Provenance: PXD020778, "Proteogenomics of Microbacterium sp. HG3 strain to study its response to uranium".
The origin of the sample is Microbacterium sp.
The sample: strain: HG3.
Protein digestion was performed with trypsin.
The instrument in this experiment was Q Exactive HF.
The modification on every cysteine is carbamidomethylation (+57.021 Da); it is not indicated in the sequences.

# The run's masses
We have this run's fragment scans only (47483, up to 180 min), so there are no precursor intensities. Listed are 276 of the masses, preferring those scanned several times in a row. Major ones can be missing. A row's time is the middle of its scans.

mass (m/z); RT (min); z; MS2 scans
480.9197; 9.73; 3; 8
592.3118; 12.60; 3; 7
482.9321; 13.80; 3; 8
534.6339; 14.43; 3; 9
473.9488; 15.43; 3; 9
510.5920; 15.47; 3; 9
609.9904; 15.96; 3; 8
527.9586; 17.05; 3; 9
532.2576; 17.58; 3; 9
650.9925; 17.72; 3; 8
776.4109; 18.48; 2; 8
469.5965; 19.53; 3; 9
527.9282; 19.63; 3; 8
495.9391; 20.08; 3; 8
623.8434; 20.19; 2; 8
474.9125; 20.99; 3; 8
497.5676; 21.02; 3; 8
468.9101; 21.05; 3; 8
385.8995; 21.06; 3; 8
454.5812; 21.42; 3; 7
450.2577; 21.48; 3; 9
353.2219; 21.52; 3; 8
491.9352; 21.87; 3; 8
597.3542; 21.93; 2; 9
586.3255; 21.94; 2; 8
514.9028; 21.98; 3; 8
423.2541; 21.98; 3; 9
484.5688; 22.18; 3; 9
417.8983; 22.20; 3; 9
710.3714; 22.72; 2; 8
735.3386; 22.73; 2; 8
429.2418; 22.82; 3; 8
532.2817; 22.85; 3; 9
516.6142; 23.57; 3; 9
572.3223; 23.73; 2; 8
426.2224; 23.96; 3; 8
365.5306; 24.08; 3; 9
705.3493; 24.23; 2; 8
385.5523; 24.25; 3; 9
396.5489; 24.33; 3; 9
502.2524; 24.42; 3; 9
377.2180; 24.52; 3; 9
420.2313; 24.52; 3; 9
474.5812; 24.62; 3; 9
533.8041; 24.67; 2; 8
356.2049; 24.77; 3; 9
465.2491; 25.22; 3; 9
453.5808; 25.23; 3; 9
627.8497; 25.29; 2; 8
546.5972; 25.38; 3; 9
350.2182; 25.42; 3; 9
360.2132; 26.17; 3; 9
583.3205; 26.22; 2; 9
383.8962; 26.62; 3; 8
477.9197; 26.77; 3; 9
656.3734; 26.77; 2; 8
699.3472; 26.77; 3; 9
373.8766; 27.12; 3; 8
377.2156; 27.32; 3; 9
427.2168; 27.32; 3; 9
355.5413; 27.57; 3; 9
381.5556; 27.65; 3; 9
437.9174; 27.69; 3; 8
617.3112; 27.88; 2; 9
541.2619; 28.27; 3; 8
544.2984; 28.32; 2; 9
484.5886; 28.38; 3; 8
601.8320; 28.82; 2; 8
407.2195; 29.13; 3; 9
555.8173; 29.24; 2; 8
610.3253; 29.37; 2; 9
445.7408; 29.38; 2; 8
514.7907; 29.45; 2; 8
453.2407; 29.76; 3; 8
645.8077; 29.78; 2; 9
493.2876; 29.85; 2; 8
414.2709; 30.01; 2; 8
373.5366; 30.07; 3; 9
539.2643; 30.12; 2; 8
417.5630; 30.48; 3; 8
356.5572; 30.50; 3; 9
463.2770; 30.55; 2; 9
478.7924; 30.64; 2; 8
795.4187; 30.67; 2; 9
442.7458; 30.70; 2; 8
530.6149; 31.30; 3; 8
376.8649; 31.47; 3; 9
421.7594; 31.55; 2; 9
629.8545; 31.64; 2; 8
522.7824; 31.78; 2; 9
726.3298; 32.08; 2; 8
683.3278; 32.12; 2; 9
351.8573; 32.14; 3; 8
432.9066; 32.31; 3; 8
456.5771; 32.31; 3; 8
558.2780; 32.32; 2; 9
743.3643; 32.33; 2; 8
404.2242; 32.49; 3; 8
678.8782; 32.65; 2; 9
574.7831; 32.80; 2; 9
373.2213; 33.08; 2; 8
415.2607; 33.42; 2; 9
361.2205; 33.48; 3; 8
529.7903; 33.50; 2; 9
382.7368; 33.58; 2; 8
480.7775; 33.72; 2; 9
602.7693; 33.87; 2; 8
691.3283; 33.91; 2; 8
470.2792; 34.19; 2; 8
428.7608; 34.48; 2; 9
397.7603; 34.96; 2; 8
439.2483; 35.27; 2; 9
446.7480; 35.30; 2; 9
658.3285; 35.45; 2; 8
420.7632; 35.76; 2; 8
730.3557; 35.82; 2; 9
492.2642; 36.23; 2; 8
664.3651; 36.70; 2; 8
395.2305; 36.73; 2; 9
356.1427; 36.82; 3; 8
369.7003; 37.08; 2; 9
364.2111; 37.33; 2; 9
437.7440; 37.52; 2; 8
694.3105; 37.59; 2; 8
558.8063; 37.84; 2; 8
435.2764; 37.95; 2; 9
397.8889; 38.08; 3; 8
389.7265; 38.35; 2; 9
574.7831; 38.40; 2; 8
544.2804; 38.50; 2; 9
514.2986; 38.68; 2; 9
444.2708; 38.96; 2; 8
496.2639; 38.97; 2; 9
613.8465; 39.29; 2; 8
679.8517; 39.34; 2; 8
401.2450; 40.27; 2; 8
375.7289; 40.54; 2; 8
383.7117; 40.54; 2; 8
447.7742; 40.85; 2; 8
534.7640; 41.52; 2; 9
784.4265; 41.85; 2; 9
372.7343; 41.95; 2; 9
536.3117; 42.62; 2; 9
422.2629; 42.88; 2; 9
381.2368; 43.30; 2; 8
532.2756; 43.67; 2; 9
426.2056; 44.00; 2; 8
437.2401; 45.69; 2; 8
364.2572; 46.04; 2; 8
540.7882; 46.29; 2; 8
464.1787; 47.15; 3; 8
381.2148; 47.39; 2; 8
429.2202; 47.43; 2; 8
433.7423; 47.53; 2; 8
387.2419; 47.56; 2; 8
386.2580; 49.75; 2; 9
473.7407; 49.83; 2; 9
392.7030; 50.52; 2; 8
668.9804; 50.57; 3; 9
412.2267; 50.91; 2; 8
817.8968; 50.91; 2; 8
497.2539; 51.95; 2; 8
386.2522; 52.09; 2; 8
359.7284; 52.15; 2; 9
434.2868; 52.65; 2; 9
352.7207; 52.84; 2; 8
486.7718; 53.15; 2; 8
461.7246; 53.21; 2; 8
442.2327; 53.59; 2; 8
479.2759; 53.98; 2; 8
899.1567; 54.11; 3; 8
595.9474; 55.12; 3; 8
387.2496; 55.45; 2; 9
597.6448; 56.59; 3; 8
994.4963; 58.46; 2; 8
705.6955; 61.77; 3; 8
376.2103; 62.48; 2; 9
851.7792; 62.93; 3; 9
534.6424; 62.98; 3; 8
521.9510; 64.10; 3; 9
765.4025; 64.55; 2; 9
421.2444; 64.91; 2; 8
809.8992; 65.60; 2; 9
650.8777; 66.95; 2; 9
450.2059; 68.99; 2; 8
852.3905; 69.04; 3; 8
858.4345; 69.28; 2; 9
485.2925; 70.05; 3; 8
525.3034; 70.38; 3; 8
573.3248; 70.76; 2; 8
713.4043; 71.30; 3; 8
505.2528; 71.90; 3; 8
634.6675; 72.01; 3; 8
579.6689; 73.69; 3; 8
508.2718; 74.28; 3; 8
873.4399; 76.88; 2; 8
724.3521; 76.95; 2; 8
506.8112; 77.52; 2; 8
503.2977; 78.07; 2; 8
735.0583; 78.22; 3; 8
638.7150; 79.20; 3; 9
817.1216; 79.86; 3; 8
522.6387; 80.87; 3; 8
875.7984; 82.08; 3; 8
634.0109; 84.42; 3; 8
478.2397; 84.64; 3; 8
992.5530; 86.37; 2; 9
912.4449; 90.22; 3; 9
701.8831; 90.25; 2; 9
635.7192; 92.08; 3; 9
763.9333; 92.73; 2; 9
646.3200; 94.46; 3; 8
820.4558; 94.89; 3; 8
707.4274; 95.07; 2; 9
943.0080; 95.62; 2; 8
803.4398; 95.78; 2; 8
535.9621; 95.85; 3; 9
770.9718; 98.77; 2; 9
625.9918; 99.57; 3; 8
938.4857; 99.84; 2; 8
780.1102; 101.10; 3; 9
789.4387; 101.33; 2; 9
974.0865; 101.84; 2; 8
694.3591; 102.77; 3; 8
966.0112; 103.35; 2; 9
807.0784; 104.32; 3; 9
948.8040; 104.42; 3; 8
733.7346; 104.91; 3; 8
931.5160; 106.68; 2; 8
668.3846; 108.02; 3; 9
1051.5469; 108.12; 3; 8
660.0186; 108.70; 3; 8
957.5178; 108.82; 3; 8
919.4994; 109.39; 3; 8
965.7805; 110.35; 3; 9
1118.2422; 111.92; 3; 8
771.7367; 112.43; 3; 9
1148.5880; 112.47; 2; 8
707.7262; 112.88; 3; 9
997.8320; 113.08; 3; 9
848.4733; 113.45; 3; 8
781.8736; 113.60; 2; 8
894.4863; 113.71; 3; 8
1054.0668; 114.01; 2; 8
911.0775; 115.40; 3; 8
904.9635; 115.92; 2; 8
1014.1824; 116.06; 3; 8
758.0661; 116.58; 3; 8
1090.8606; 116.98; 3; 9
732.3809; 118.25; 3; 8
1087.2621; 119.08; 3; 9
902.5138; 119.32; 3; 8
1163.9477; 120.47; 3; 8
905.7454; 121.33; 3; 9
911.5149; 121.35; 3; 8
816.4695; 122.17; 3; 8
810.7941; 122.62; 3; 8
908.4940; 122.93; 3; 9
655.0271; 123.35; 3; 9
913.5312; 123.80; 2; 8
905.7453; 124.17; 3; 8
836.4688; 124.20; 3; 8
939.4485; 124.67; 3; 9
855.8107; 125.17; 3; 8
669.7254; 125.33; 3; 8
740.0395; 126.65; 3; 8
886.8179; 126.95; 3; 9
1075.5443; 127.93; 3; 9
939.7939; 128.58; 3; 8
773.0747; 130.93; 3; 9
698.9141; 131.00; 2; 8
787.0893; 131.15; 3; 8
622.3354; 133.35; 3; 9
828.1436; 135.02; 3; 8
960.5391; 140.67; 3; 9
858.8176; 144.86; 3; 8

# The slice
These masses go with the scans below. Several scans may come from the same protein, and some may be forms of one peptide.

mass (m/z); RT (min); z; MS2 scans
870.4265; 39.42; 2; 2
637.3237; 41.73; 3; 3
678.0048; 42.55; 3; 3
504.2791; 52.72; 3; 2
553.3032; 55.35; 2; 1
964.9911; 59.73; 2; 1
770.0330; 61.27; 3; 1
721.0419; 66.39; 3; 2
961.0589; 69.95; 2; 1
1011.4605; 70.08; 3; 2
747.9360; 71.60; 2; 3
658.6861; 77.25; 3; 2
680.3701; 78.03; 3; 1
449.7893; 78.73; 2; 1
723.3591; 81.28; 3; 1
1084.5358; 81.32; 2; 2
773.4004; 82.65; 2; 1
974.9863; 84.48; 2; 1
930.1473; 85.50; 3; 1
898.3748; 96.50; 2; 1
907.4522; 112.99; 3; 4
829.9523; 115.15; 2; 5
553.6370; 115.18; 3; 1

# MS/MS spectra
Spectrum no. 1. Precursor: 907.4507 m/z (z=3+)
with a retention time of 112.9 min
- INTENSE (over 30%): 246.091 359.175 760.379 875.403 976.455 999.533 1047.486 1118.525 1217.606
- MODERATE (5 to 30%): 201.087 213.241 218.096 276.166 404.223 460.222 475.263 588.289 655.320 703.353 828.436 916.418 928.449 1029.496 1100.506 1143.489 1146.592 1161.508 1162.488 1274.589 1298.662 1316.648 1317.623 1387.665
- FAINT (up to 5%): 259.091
Top hit: not identified

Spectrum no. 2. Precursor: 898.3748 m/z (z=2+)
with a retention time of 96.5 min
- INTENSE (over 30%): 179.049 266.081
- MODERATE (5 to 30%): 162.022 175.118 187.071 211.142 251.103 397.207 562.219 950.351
Top hit: FGNGDADSADPIADALSC
Match confidence: low
Interpreted peaks:
m/z 179.05: y1
m/z 266.08: y2
m/z 562.22: b6
m/z 950.35: b10
m/z 187.07: internal DA
m/z 211.14: internal PI
m/z 397.21: internal ADPI

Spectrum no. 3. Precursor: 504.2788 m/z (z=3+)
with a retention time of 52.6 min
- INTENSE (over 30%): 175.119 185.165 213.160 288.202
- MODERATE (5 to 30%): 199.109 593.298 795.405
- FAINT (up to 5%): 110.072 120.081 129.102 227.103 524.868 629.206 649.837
Top hit: IVLPEGDDDRILR
Match confidence: high
Protein: Phosphate acetyltransferase (F6W70_03485, A0AAD3X389, Microbacterium maritypicum)
Interpreted peaks:
m/z 175.12: y1
m/z 288.20: y2
m/z 593.30: y10 2+
m/z 649.84: y11 2+
m/z 213.16: b2
m/z 185.17: a2
m/z 199.11: internal PE-CO
m/z 227.10: internal PE
m/z 629.21: internal PEGDDD

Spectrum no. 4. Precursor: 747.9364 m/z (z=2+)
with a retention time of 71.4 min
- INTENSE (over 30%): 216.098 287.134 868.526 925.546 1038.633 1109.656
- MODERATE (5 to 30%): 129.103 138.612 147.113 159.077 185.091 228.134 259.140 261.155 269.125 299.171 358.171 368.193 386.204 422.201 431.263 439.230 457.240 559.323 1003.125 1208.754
Top hit: SAGAVAIGPVLQGLNK
Match confidence: very high
Protein: Phosphate acetyltransferase (F6W70_03485, A0AAD3X389, Microbacterium maritypicum)
Interpreted peaks:
m/z 147.11: y1
m/z 261.16: y2
m/z 431.26: y4
m/z 559.32: y5
m/z 868.53: y8
m/z 925.55: y9
m/z 1038.63: y10
m/z 1109.66: y11
m/z 1208.75: y12
m/z 159.08: b2
m/z 216.10: b3
m/z 287.13: b4
m/z 386.20: b5
m/z 457.24: b6
m/z 129.10: y1-H2O
m/z 269.13: b4-H2O
m/z 368.19: b5-H2O
m/z 439.23: b6-H2O
m/z 259.14: a4
m/z 228.13: internal LN
m/z 299.17: internal LQG

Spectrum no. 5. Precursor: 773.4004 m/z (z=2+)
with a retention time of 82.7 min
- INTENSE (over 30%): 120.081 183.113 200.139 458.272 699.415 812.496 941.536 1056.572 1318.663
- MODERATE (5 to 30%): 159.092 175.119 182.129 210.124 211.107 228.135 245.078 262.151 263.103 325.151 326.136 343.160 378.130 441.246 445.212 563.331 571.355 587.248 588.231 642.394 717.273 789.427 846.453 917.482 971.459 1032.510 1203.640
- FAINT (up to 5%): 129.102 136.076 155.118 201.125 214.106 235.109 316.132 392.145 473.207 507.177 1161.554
Top hit: QVDFDELGALPVSR
Match confidence: very high
Interpreted peaks:
m/z 175.12: y1
m/z 262.15: y2
m/z 458.27: y4
m/z 571.36: y5
m/z 642.39: y6
m/z 699.42: y7
m/z 812.50: y8
m/z 941.54: y9
m/z 1056.57: y10
m/z 1203.64: y11
m/z 1318.66: y12
m/z 228.14: b2
m/z 343.16: b3
m/z 441.25: y4-NH3
m/z 210.12: b2-H2O
m/z 211.11: b2-NH3
m/z 325.15: b3-H2O
m/z 326.14: b3-NH3
m/z 473.21: b4-NH3
m/z 587.25: b5-H2O
m/z 588.23: b5-NH3
m/z 717.27: b6-NH3
m/z 200.14: a2
m/z 235.11: internal DF-CO
m/z 245.08: internal DE
m/z 263.10: internal DF
m/z 378.13: internal DFD
m/z 392.15: internal FDE
m/z 120.08: imm. F
Likely co-fragmented peptide: EHGFGSGSLVWEDAGPEAVAFR/3 at m/z 773.37, with y5 563.33, y7 789.43, y8 846.45, y9 917.48, b10 971.46, y10 1032.51, y11 1161.55

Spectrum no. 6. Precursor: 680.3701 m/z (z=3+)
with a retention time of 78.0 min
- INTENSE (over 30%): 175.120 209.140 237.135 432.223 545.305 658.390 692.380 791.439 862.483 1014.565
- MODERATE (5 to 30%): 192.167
Top hit: HVPSGTIVAYNELLIAADR
Match confidence: very high
Interpreted peaks:
m/z 175.12: y1
m/z 432.22: y4
m/z 545.31: y5
m/z 658.39: y6
m/z 1014.57: y9
m/z 237.14: b2
m/z 692.38: b7
m/z 791.44: b8
m/z 862.48: b9
m/z 209.14: a2

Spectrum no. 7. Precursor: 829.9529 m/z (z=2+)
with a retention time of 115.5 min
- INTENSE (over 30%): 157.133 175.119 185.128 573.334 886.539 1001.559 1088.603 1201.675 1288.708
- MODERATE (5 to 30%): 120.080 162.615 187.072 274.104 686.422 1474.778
Top hit: ALGESLSDTVLGLIDR
Match confidence: very high
Interpreted peaks:
m/z 175.12: y1
m/z 573.33: y5
m/z 686.42: y6
m/z 886.54: y8
m/z 1001.56: y9
m/z 1088.60: y10
m/z 1201.68: y11
m/z 1288.71: y12
m/z 1474.78: y14
m/z 185.13: b2
m/z 157.13: a2
m/z 187.07: internal GE
m/z 274.10: internal GES

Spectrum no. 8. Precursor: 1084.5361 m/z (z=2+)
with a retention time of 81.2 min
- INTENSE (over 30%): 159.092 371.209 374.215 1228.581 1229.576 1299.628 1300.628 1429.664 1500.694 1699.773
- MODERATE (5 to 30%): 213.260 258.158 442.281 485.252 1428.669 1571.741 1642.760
Top hit: IAWVGAAAEAPEADEVVDAAGR
Match confidence: low
Interpreted peaks:
m/z 374.22: y4
m/z 1228.58: y12
m/z 1299.63: y13
m/z 1428.67: y14
m/z 371.21: b3
m/z 159.09: imm. W
m/z 1229.58: y12 M+1
m/z 1300.63: y13 M+1

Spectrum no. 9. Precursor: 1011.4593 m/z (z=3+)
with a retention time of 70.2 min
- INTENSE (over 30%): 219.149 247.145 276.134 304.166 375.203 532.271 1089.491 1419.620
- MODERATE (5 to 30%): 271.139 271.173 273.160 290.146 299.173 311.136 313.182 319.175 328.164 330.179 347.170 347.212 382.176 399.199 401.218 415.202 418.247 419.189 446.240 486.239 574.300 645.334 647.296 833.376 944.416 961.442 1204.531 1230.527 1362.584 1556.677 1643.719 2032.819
Top hit: VFGAAQALQDESTASHGSADGAQWDLEDR
Match confidence: very high
Interpreted peaks:
m/z 290.15: y2
m/z 419.19: y3
m/z 532.27: y4
m/z 647.30: y5
m/z 833.38: y6
m/z 961.44: y7
m/z 1089.49: y9
m/z 1204.53: y10
m/z 1362.58: y12
m/z 1419.62: y13
m/z 1556.68: y14
m/z 1643.72: y15
m/z 247.15: b2
m/z 304.17: b3
m/z 375.20: b4
m/z 446.24: b5
m/z 574.30: b6
m/z 645.33: b7
m/z 944.42: y7-NH3
m/z 219.15: a2
m/z 418.25: a5
m/z 271.14: internal AAQ
m/z 276.13: internal FGA
m/z 328.16: internal GAAQ
m/z 347.17: internal FGAA

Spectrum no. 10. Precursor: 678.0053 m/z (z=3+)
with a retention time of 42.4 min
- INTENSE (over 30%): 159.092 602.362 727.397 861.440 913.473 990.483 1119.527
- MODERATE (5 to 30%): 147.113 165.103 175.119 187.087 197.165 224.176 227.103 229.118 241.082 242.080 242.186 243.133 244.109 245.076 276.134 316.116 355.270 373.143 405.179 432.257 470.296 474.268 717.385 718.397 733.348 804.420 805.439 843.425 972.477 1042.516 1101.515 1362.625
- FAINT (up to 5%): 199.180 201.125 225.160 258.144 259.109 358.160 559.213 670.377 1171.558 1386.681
Top hit: KLLDEAGWEEGSDGIREK
Match confidence: very high
Interpreted peaks:
m/z 147.11: y1
m/z 432.26: y3
m/z 602.36: y5
m/z 717.39: y6
m/z 804.42: y7
m/z 861.44: y8
m/z 990.48: y9
m/z 1119.53: y10
m/z 1362.63: y12
m/z 242.19: b2
m/z 355.27: b3
m/z 470.30: b4
m/z 670.38: b6
m/z 727.40: b7
m/z 913.47: b8
m/z 1042.52: b9
m/z 1171.56: b10
m/z 258.14: y2-H2O
m/z 843.43: y8-H2O
m/z 972.48: y9-H2O
m/z 1101.52: y10-H2O
m/z 224.18: b2-H2O
m/z 225.16: b2-NH3
m/z 229.12: internal LD
m/z 244.11: internal GW
m/z 245.08: internal DE
m/z 316.12: internal DEA
m/z 358.16: internal LDE
m/z 159.09: imm. W

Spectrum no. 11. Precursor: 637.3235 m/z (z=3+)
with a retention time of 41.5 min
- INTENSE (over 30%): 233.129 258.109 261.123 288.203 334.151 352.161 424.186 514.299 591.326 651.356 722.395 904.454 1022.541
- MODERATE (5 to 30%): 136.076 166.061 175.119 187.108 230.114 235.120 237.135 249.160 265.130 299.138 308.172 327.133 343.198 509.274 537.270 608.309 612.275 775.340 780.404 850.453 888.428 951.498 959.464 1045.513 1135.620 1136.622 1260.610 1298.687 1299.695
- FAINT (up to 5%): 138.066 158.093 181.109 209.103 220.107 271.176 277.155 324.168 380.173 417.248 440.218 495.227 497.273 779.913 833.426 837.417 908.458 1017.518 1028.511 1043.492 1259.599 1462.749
Top hit: DVHPYYIATQAHPELR
Match confidence: very high
Protein: CTP synthase (pyrG, A0AAD3X5P0, Microbacterium maritypicum)
Interpreted peaks:
m/z 175.12: y1
m/z 288.20: y2
m/z 417.25: y3
m/z 514.30: y4
m/z 651.36: y5
m/z 722.40: y6
m/z 850.45: y7
m/z 951.50: y8
m/z 1022.54: y9
m/z 1135.62: y10
m/z 1298.69: y11
m/z 352.16: b3
m/z 612.28: b5
m/z 775.34: b6
m/z 888.43: b7
m/z 959.46: b8
m/z 1259.60: b11
m/z 158.09: y1-NH3
m/z 271.18: y2-NH3
m/z 497.27: y4-NH3
m/z 833.43: y7-NH3
m/z 334.15: b3-H2O
m/z 187.11: a2
m/z 324.17: a3
m/z 181.11: internal AH-CO
m/z 209.10: internal AH
m/z 230.11: internal TQ
m/z 233.13: internal PY-CO
m/z 235.12: internal HP
m/z 237.14: internal VH
m/z 249.16: internal YI-CO
m/z 261.12: internal PY
m/z 277.16: internal YI
m/z 299.14: internal YY-CO
m/z 327.13: internal YY
m/z 424.19: internal PYY
m/z 440.22: internal YYI
m/z 537.27: internal PYYI
m/z 608.31: internal PYYIA
m/z 136.08: imm. Y
m/z 1136.62: y10 M+1
m/z 1260.61: b11 M+1
m/z 1299.70: y11 M+1

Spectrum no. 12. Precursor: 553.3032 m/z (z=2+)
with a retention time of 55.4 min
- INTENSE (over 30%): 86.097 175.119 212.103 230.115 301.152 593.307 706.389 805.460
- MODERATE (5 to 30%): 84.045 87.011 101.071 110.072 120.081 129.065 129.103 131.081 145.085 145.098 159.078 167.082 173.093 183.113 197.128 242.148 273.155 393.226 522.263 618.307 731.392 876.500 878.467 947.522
Top hit: ASAAVIAEFAR
Match confidence: very high
Protein: Serine/threonine protein phosphatase (MLI01_16190, A0A4Y4B8X0, Microbacterium maritypicum)
Interpreted peaks:
m/z 175.12: y1
m/z 393.23: y3
m/z 522.26: y4
m/z 593.31: y5
m/z 706.39: y6
m/z 805.46: y7
m/z 876.50: y8
m/z 947.52: y9
m/z 159.08: b2
m/z 230.12: b3
m/z 301.15: b4
m/z 212.10: b3-H2O
m/z 131.08: a2
m/z 273.16: a4
m/z 84.05: imm. E-H2O
m/z 86.10: imm. L/I
m/z 120.08: imm. F

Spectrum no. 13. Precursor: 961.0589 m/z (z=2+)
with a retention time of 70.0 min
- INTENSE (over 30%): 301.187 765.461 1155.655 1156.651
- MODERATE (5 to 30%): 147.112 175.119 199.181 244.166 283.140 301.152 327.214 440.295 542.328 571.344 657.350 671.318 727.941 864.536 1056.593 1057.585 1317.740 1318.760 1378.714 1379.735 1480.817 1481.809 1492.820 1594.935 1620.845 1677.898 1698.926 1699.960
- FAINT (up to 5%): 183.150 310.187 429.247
Top hit: none found

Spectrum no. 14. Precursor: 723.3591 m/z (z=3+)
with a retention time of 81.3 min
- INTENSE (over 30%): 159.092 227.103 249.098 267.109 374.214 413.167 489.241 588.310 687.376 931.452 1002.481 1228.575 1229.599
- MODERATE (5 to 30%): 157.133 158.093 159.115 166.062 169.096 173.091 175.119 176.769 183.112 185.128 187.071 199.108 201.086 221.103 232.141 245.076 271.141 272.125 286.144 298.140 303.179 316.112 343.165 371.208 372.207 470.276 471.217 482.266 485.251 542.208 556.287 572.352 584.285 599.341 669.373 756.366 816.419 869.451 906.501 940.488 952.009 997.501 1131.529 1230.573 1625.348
Top hit: IAWVGAAAEAPEADEVVDAAGR
Match confidence: very high
Interpreted peaks:
m/z 175.12: y1
m/z 232.14: y2
m/z 303.18: y3
m/z 374.21: y4
m/z 489.24: y5
m/z 588.31: y6
m/z 687.38: y7
m/z 816.42: y8
m/z 931.45: y9
m/z 1002.48: y10
m/z 1131.53: y11
m/z 1228.58: y12
m/z 185.13: b2
m/z 371.21: b3
m/z 470.28: b4
m/z 669.37: b7
m/z 869.45: b9
m/z 940.49: b10
m/z 158.09: y1-NH3
m/z 286.14: y6-NH3 2+
m/z 157.13: a2
m/z 169.10: internal AP
m/z 173.09: internal AE-CO
m/z 187.07: internal AD
m/z 199.11: internal PE-CO
m/z 201.09: internal AE
m/z 227.10: internal PE
m/z 245.08: internal DE
m/z 271.14: internal GAAA
m/z 272.13: internal AAE
m/z 298.14: internal EAP
m/z 316.11: internal EAD
m/z 413.17: internal PEAD
m/z 542.21: internal PEADE
m/z 159.09: imm. W

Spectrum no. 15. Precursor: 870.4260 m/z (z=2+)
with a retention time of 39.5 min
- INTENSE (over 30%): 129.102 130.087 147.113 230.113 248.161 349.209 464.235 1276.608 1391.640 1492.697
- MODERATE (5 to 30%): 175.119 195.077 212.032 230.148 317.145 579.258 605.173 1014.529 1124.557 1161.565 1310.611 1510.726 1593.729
Top hit: TQSIADREIFDDTTK
Match confidence: very high
Interpreted peaks:
m/z 147.11: y1
m/z 248.16: y2
m/z 349.21: y3
m/z 464.24: y4
m/z 579.26: y5
m/z 1124.56: y9
m/z 1310.61: y11
m/z 1510.73: y13
m/z 230.11: b2
m/z 317.15: b3
m/z 1014.53: b9
m/z 1276.61: b11
m/z 1391.64: b12
m/z 1492.70: b13
m/z 1593.73: b14
m/z 129.10: y1-H2O
m/z 130.09: y1-NH3
m/z 230.15: y2-H2O

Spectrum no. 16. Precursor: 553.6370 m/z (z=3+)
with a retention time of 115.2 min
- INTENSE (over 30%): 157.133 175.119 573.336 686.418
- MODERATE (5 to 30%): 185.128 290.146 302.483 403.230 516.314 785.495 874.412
Same neutral mass as scan 7, in a different charge state and at about the same time. Shared peaks include that scan's b2, y1, y5 and y6.
Top hit: ALGESLSDTVLGLIDR
Match confidence: very high
Interpreted peaks:
m/z 175.12: y1
m/z 290.15: y2
m/z 403.23: y3
m/z 516.31: y4
m/z 573.34: y5
m/z 686.42: y6
m/z 785.50: y7
m/z 185.13: b2
m/z 874.41: b9
m/z 157.13: a2

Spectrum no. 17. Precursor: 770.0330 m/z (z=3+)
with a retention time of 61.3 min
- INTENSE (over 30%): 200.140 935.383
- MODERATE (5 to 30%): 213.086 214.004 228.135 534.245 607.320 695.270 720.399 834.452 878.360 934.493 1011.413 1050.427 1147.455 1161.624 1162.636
Top hit: NIGEIGHIIVDPDGPSCACGAR
Match confidence: high
Interpreted peaks:
m/z 534.25: y5
m/z 878.36: y8
m/z 935.38: y9
m/z 1147.46: y11
m/z 228.14: b2
m/z 834.45: b8
m/z 1161.62: b11
m/z 200.14: a2
m/z 213.09: internal DP
m/z 1162.64: b11 M+1

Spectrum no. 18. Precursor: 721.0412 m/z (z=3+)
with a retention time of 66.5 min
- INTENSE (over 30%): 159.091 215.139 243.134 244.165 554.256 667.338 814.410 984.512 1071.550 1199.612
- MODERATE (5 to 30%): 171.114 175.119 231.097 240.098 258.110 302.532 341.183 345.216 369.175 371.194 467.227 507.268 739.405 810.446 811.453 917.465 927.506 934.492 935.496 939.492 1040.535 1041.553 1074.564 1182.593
Top hit: no reliable match

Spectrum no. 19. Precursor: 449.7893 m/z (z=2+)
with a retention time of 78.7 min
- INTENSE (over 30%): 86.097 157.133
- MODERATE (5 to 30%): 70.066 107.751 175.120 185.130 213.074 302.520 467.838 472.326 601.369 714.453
Top hit: LALEALLR
Match confidence: very high
Protein: ABC-F family ATP-binding cassette domain-containing protein (F6W70_14250, A0AAD3X1K7, Microbacterium maritypicum)
Interpreted peaks:
m/z 175.12: y1
m/z 472.33: y4
m/z 601.37: y5
m/z 714.45: y6
m/z 185.13: b2
m/z 157.13: a2
m/z 86.10: imm. L/I

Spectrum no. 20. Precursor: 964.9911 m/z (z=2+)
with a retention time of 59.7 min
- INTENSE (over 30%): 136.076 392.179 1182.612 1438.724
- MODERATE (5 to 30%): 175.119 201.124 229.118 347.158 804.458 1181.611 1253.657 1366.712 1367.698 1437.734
Top hit: DLYVANAYVDEGTTLKR via the M+1 peak
Match confidence: high
Protein: 50S ribosomal protein L22 (rplV, A0ACD4B4S6, Microbacterium maritypicum)
Interpreted peaks:
m/z 175.12: y1
m/z 804.46: y7
m/z 1181.61: y10
m/z 1437.73: y13
m/z 229.12: b2
m/z 392.18: b3
m/z 201.12: a2
m/z 136.08: imm. Y
m/z 1182.61: y10 M+1

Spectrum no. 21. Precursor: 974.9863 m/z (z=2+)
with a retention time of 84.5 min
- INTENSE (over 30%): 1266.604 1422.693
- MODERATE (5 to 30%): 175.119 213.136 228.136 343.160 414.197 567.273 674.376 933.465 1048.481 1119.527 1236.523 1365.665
Top hit: ALDNIGVFADGSDSAVLER
Match confidence: very high
Interpreted peaks:
m/z 175.12: y1
m/z 674.38: y6
m/z 933.47: y9
m/z 1048.48: y10
m/z 1119.53: y11
m/z 1266.60: y12
m/z 1365.67: y13
m/z 1422.69: y14
m/z 414.20: b4
m/z 567.27: b6-NH3
m/z 228.14: internal NI
m/z 343.16: internal LDN

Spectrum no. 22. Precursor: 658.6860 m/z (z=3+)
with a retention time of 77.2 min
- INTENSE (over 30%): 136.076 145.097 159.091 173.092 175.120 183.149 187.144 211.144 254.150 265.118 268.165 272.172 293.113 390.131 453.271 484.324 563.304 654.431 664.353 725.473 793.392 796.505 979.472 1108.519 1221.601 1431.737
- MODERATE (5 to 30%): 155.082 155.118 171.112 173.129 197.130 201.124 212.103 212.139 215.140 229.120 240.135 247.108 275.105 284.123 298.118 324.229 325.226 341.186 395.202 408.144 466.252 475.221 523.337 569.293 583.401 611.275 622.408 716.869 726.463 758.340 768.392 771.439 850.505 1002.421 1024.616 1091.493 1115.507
Top hit: ATIGTVPILEWETPGHPR
Match confidence: very high
Protein: L-lactate dehydrogenase (NMQ05_08265, A0ACD4BB00, Microbacterium maritypicum)
Interpreted peaks:
m/z 175.12: y1
m/z 272.17: y2
m/z 466.25: y4
m/z 563.30: y5
m/z 664.35: y6
m/z 793.39: y7
m/z 979.47: y8
m/z 1108.52: y9
m/z 1221.60: y10
m/z 1431.74: y12
m/z 173.09: b2
m/z 1091.49: y9-NH3
m/z 155.08: b2-H2O
m/z 268.17: b3-H2O
m/z 145.10: a2
m/z 171.11: internal IG
m/z 173.13: internal TV-CO
m/z 183.15: internal PI-CO
m/z 187.14: internal TI-CO
m/z 197.13: internal VP
m/z 201.12: internal TV
m/z 211.14: internal PI
m/z 215.14: internal TI
m/z 324.23: internal PIL
m/z 453.27: internal PILE
m/z 768.39: internal PILEWE
m/z 159.09: imm. W
Likely co-fragmented peptide: EYDIAAAVPIVR/2 at m/z 658.86, with b2 293.11, y4 484.32, y6 654.43, y8 796.51, y10 1024.62

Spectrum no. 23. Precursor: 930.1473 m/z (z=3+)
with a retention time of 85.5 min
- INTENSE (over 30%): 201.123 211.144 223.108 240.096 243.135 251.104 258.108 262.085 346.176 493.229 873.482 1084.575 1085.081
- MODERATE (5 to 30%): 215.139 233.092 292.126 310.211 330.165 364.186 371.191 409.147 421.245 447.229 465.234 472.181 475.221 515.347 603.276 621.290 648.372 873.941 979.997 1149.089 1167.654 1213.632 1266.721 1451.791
Top hit: YSIEQPLVLGGAFAGAEPDQTEALRR
Match confidence: low
Interpreted peaks:
m/z 515.35: y4
m/z 873.48: y7
m/z 1084.58: y21 2+
m/z 251.10: b2
m/z 364.19: b3
m/z 493.23: b4
m/z 621.29: b5
m/z 233.09: b2-H2O
m/z 346.18: b3-H2O
m/z 475.22: b4-H2O
m/z 603.28: b5-H2O
m/z 223.11: a2
m/z 465.23: a4
m/z 201.12: internal SI
m/z 211.14: internal PL
m/z 215.14: internal IE-CO
m/z 240.10: internal EQ-H2O
m/z 243.14: internal IE
m/z 258.11: internal EQ
m/z 310.21: internal PLV
m/z 330.17: internal SIE
m/z 371.19: internal IEQ
m/z 1085.08: y21 2+ M+1

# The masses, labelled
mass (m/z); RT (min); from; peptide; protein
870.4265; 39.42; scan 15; TQSIADREIFDDTTK; -
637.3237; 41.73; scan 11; DVHPYYIATQAHPELR; pyrG
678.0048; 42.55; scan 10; KLLDEAGWEEGSDGIREK; -
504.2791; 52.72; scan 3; IVLPEGDDDRILR; Phosphate acetyltransferase (A0AAD3X389)
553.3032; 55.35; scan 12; ASAAVIAEFAR; Serine/threonine protein phosphatase (A0A4Y4B8X0)
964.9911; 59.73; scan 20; DLYVANAYVDEGTTLKR via the M+1 peak; rplV
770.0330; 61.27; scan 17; NIGEIGHIIVDPDGPSCACGAR; -
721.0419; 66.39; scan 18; no label; -
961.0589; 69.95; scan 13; no label; -
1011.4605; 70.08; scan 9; VFGAAQALQDESTASHGSADGAQWDLEDR; -
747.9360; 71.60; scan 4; SAGAVAIGPVLQGLNK; Phosphate acetyltransferase (A0AAD3X389)
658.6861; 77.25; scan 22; ATIGTVPILEWETPGHPR; L-lactate dehydrogenase (A0ACD4BB00)
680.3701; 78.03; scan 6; HVPSGTIVAYNELLIAADR; -
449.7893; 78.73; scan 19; LALEALLR; ABC-F family ATP-binding cassette domain-containing protein (A0AAD3X1K7)
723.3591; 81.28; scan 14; IAWVGAAAEAPEADEVVDAAGR; -
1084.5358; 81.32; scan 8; IAWVGAAAEAPEADEVVDAAGR (uncertain); -
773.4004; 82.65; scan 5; QVDFDELGALPVSR; -
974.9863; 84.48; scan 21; ALDNIGVFADGSDSAVLER; -
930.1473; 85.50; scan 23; YSIEQPLVLGGAFAGAEPDQTEALRR (uncertain); -
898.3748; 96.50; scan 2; FGNGDADSADPIADALSC (uncertain); -
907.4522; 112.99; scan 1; no label; -
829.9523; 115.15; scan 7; ALGESLSDTVLGLIDR; -
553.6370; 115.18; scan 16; ALGESLSDTVLGLIDR; -

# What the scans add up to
- Scans 3 and 4: 2 peptides of Phosphate acetyltransferase (F6W70_03485, A0AAD3X389, Microbacterium maritypicum). These scans cover residues 396-408 and 660-675 of its 710 residues.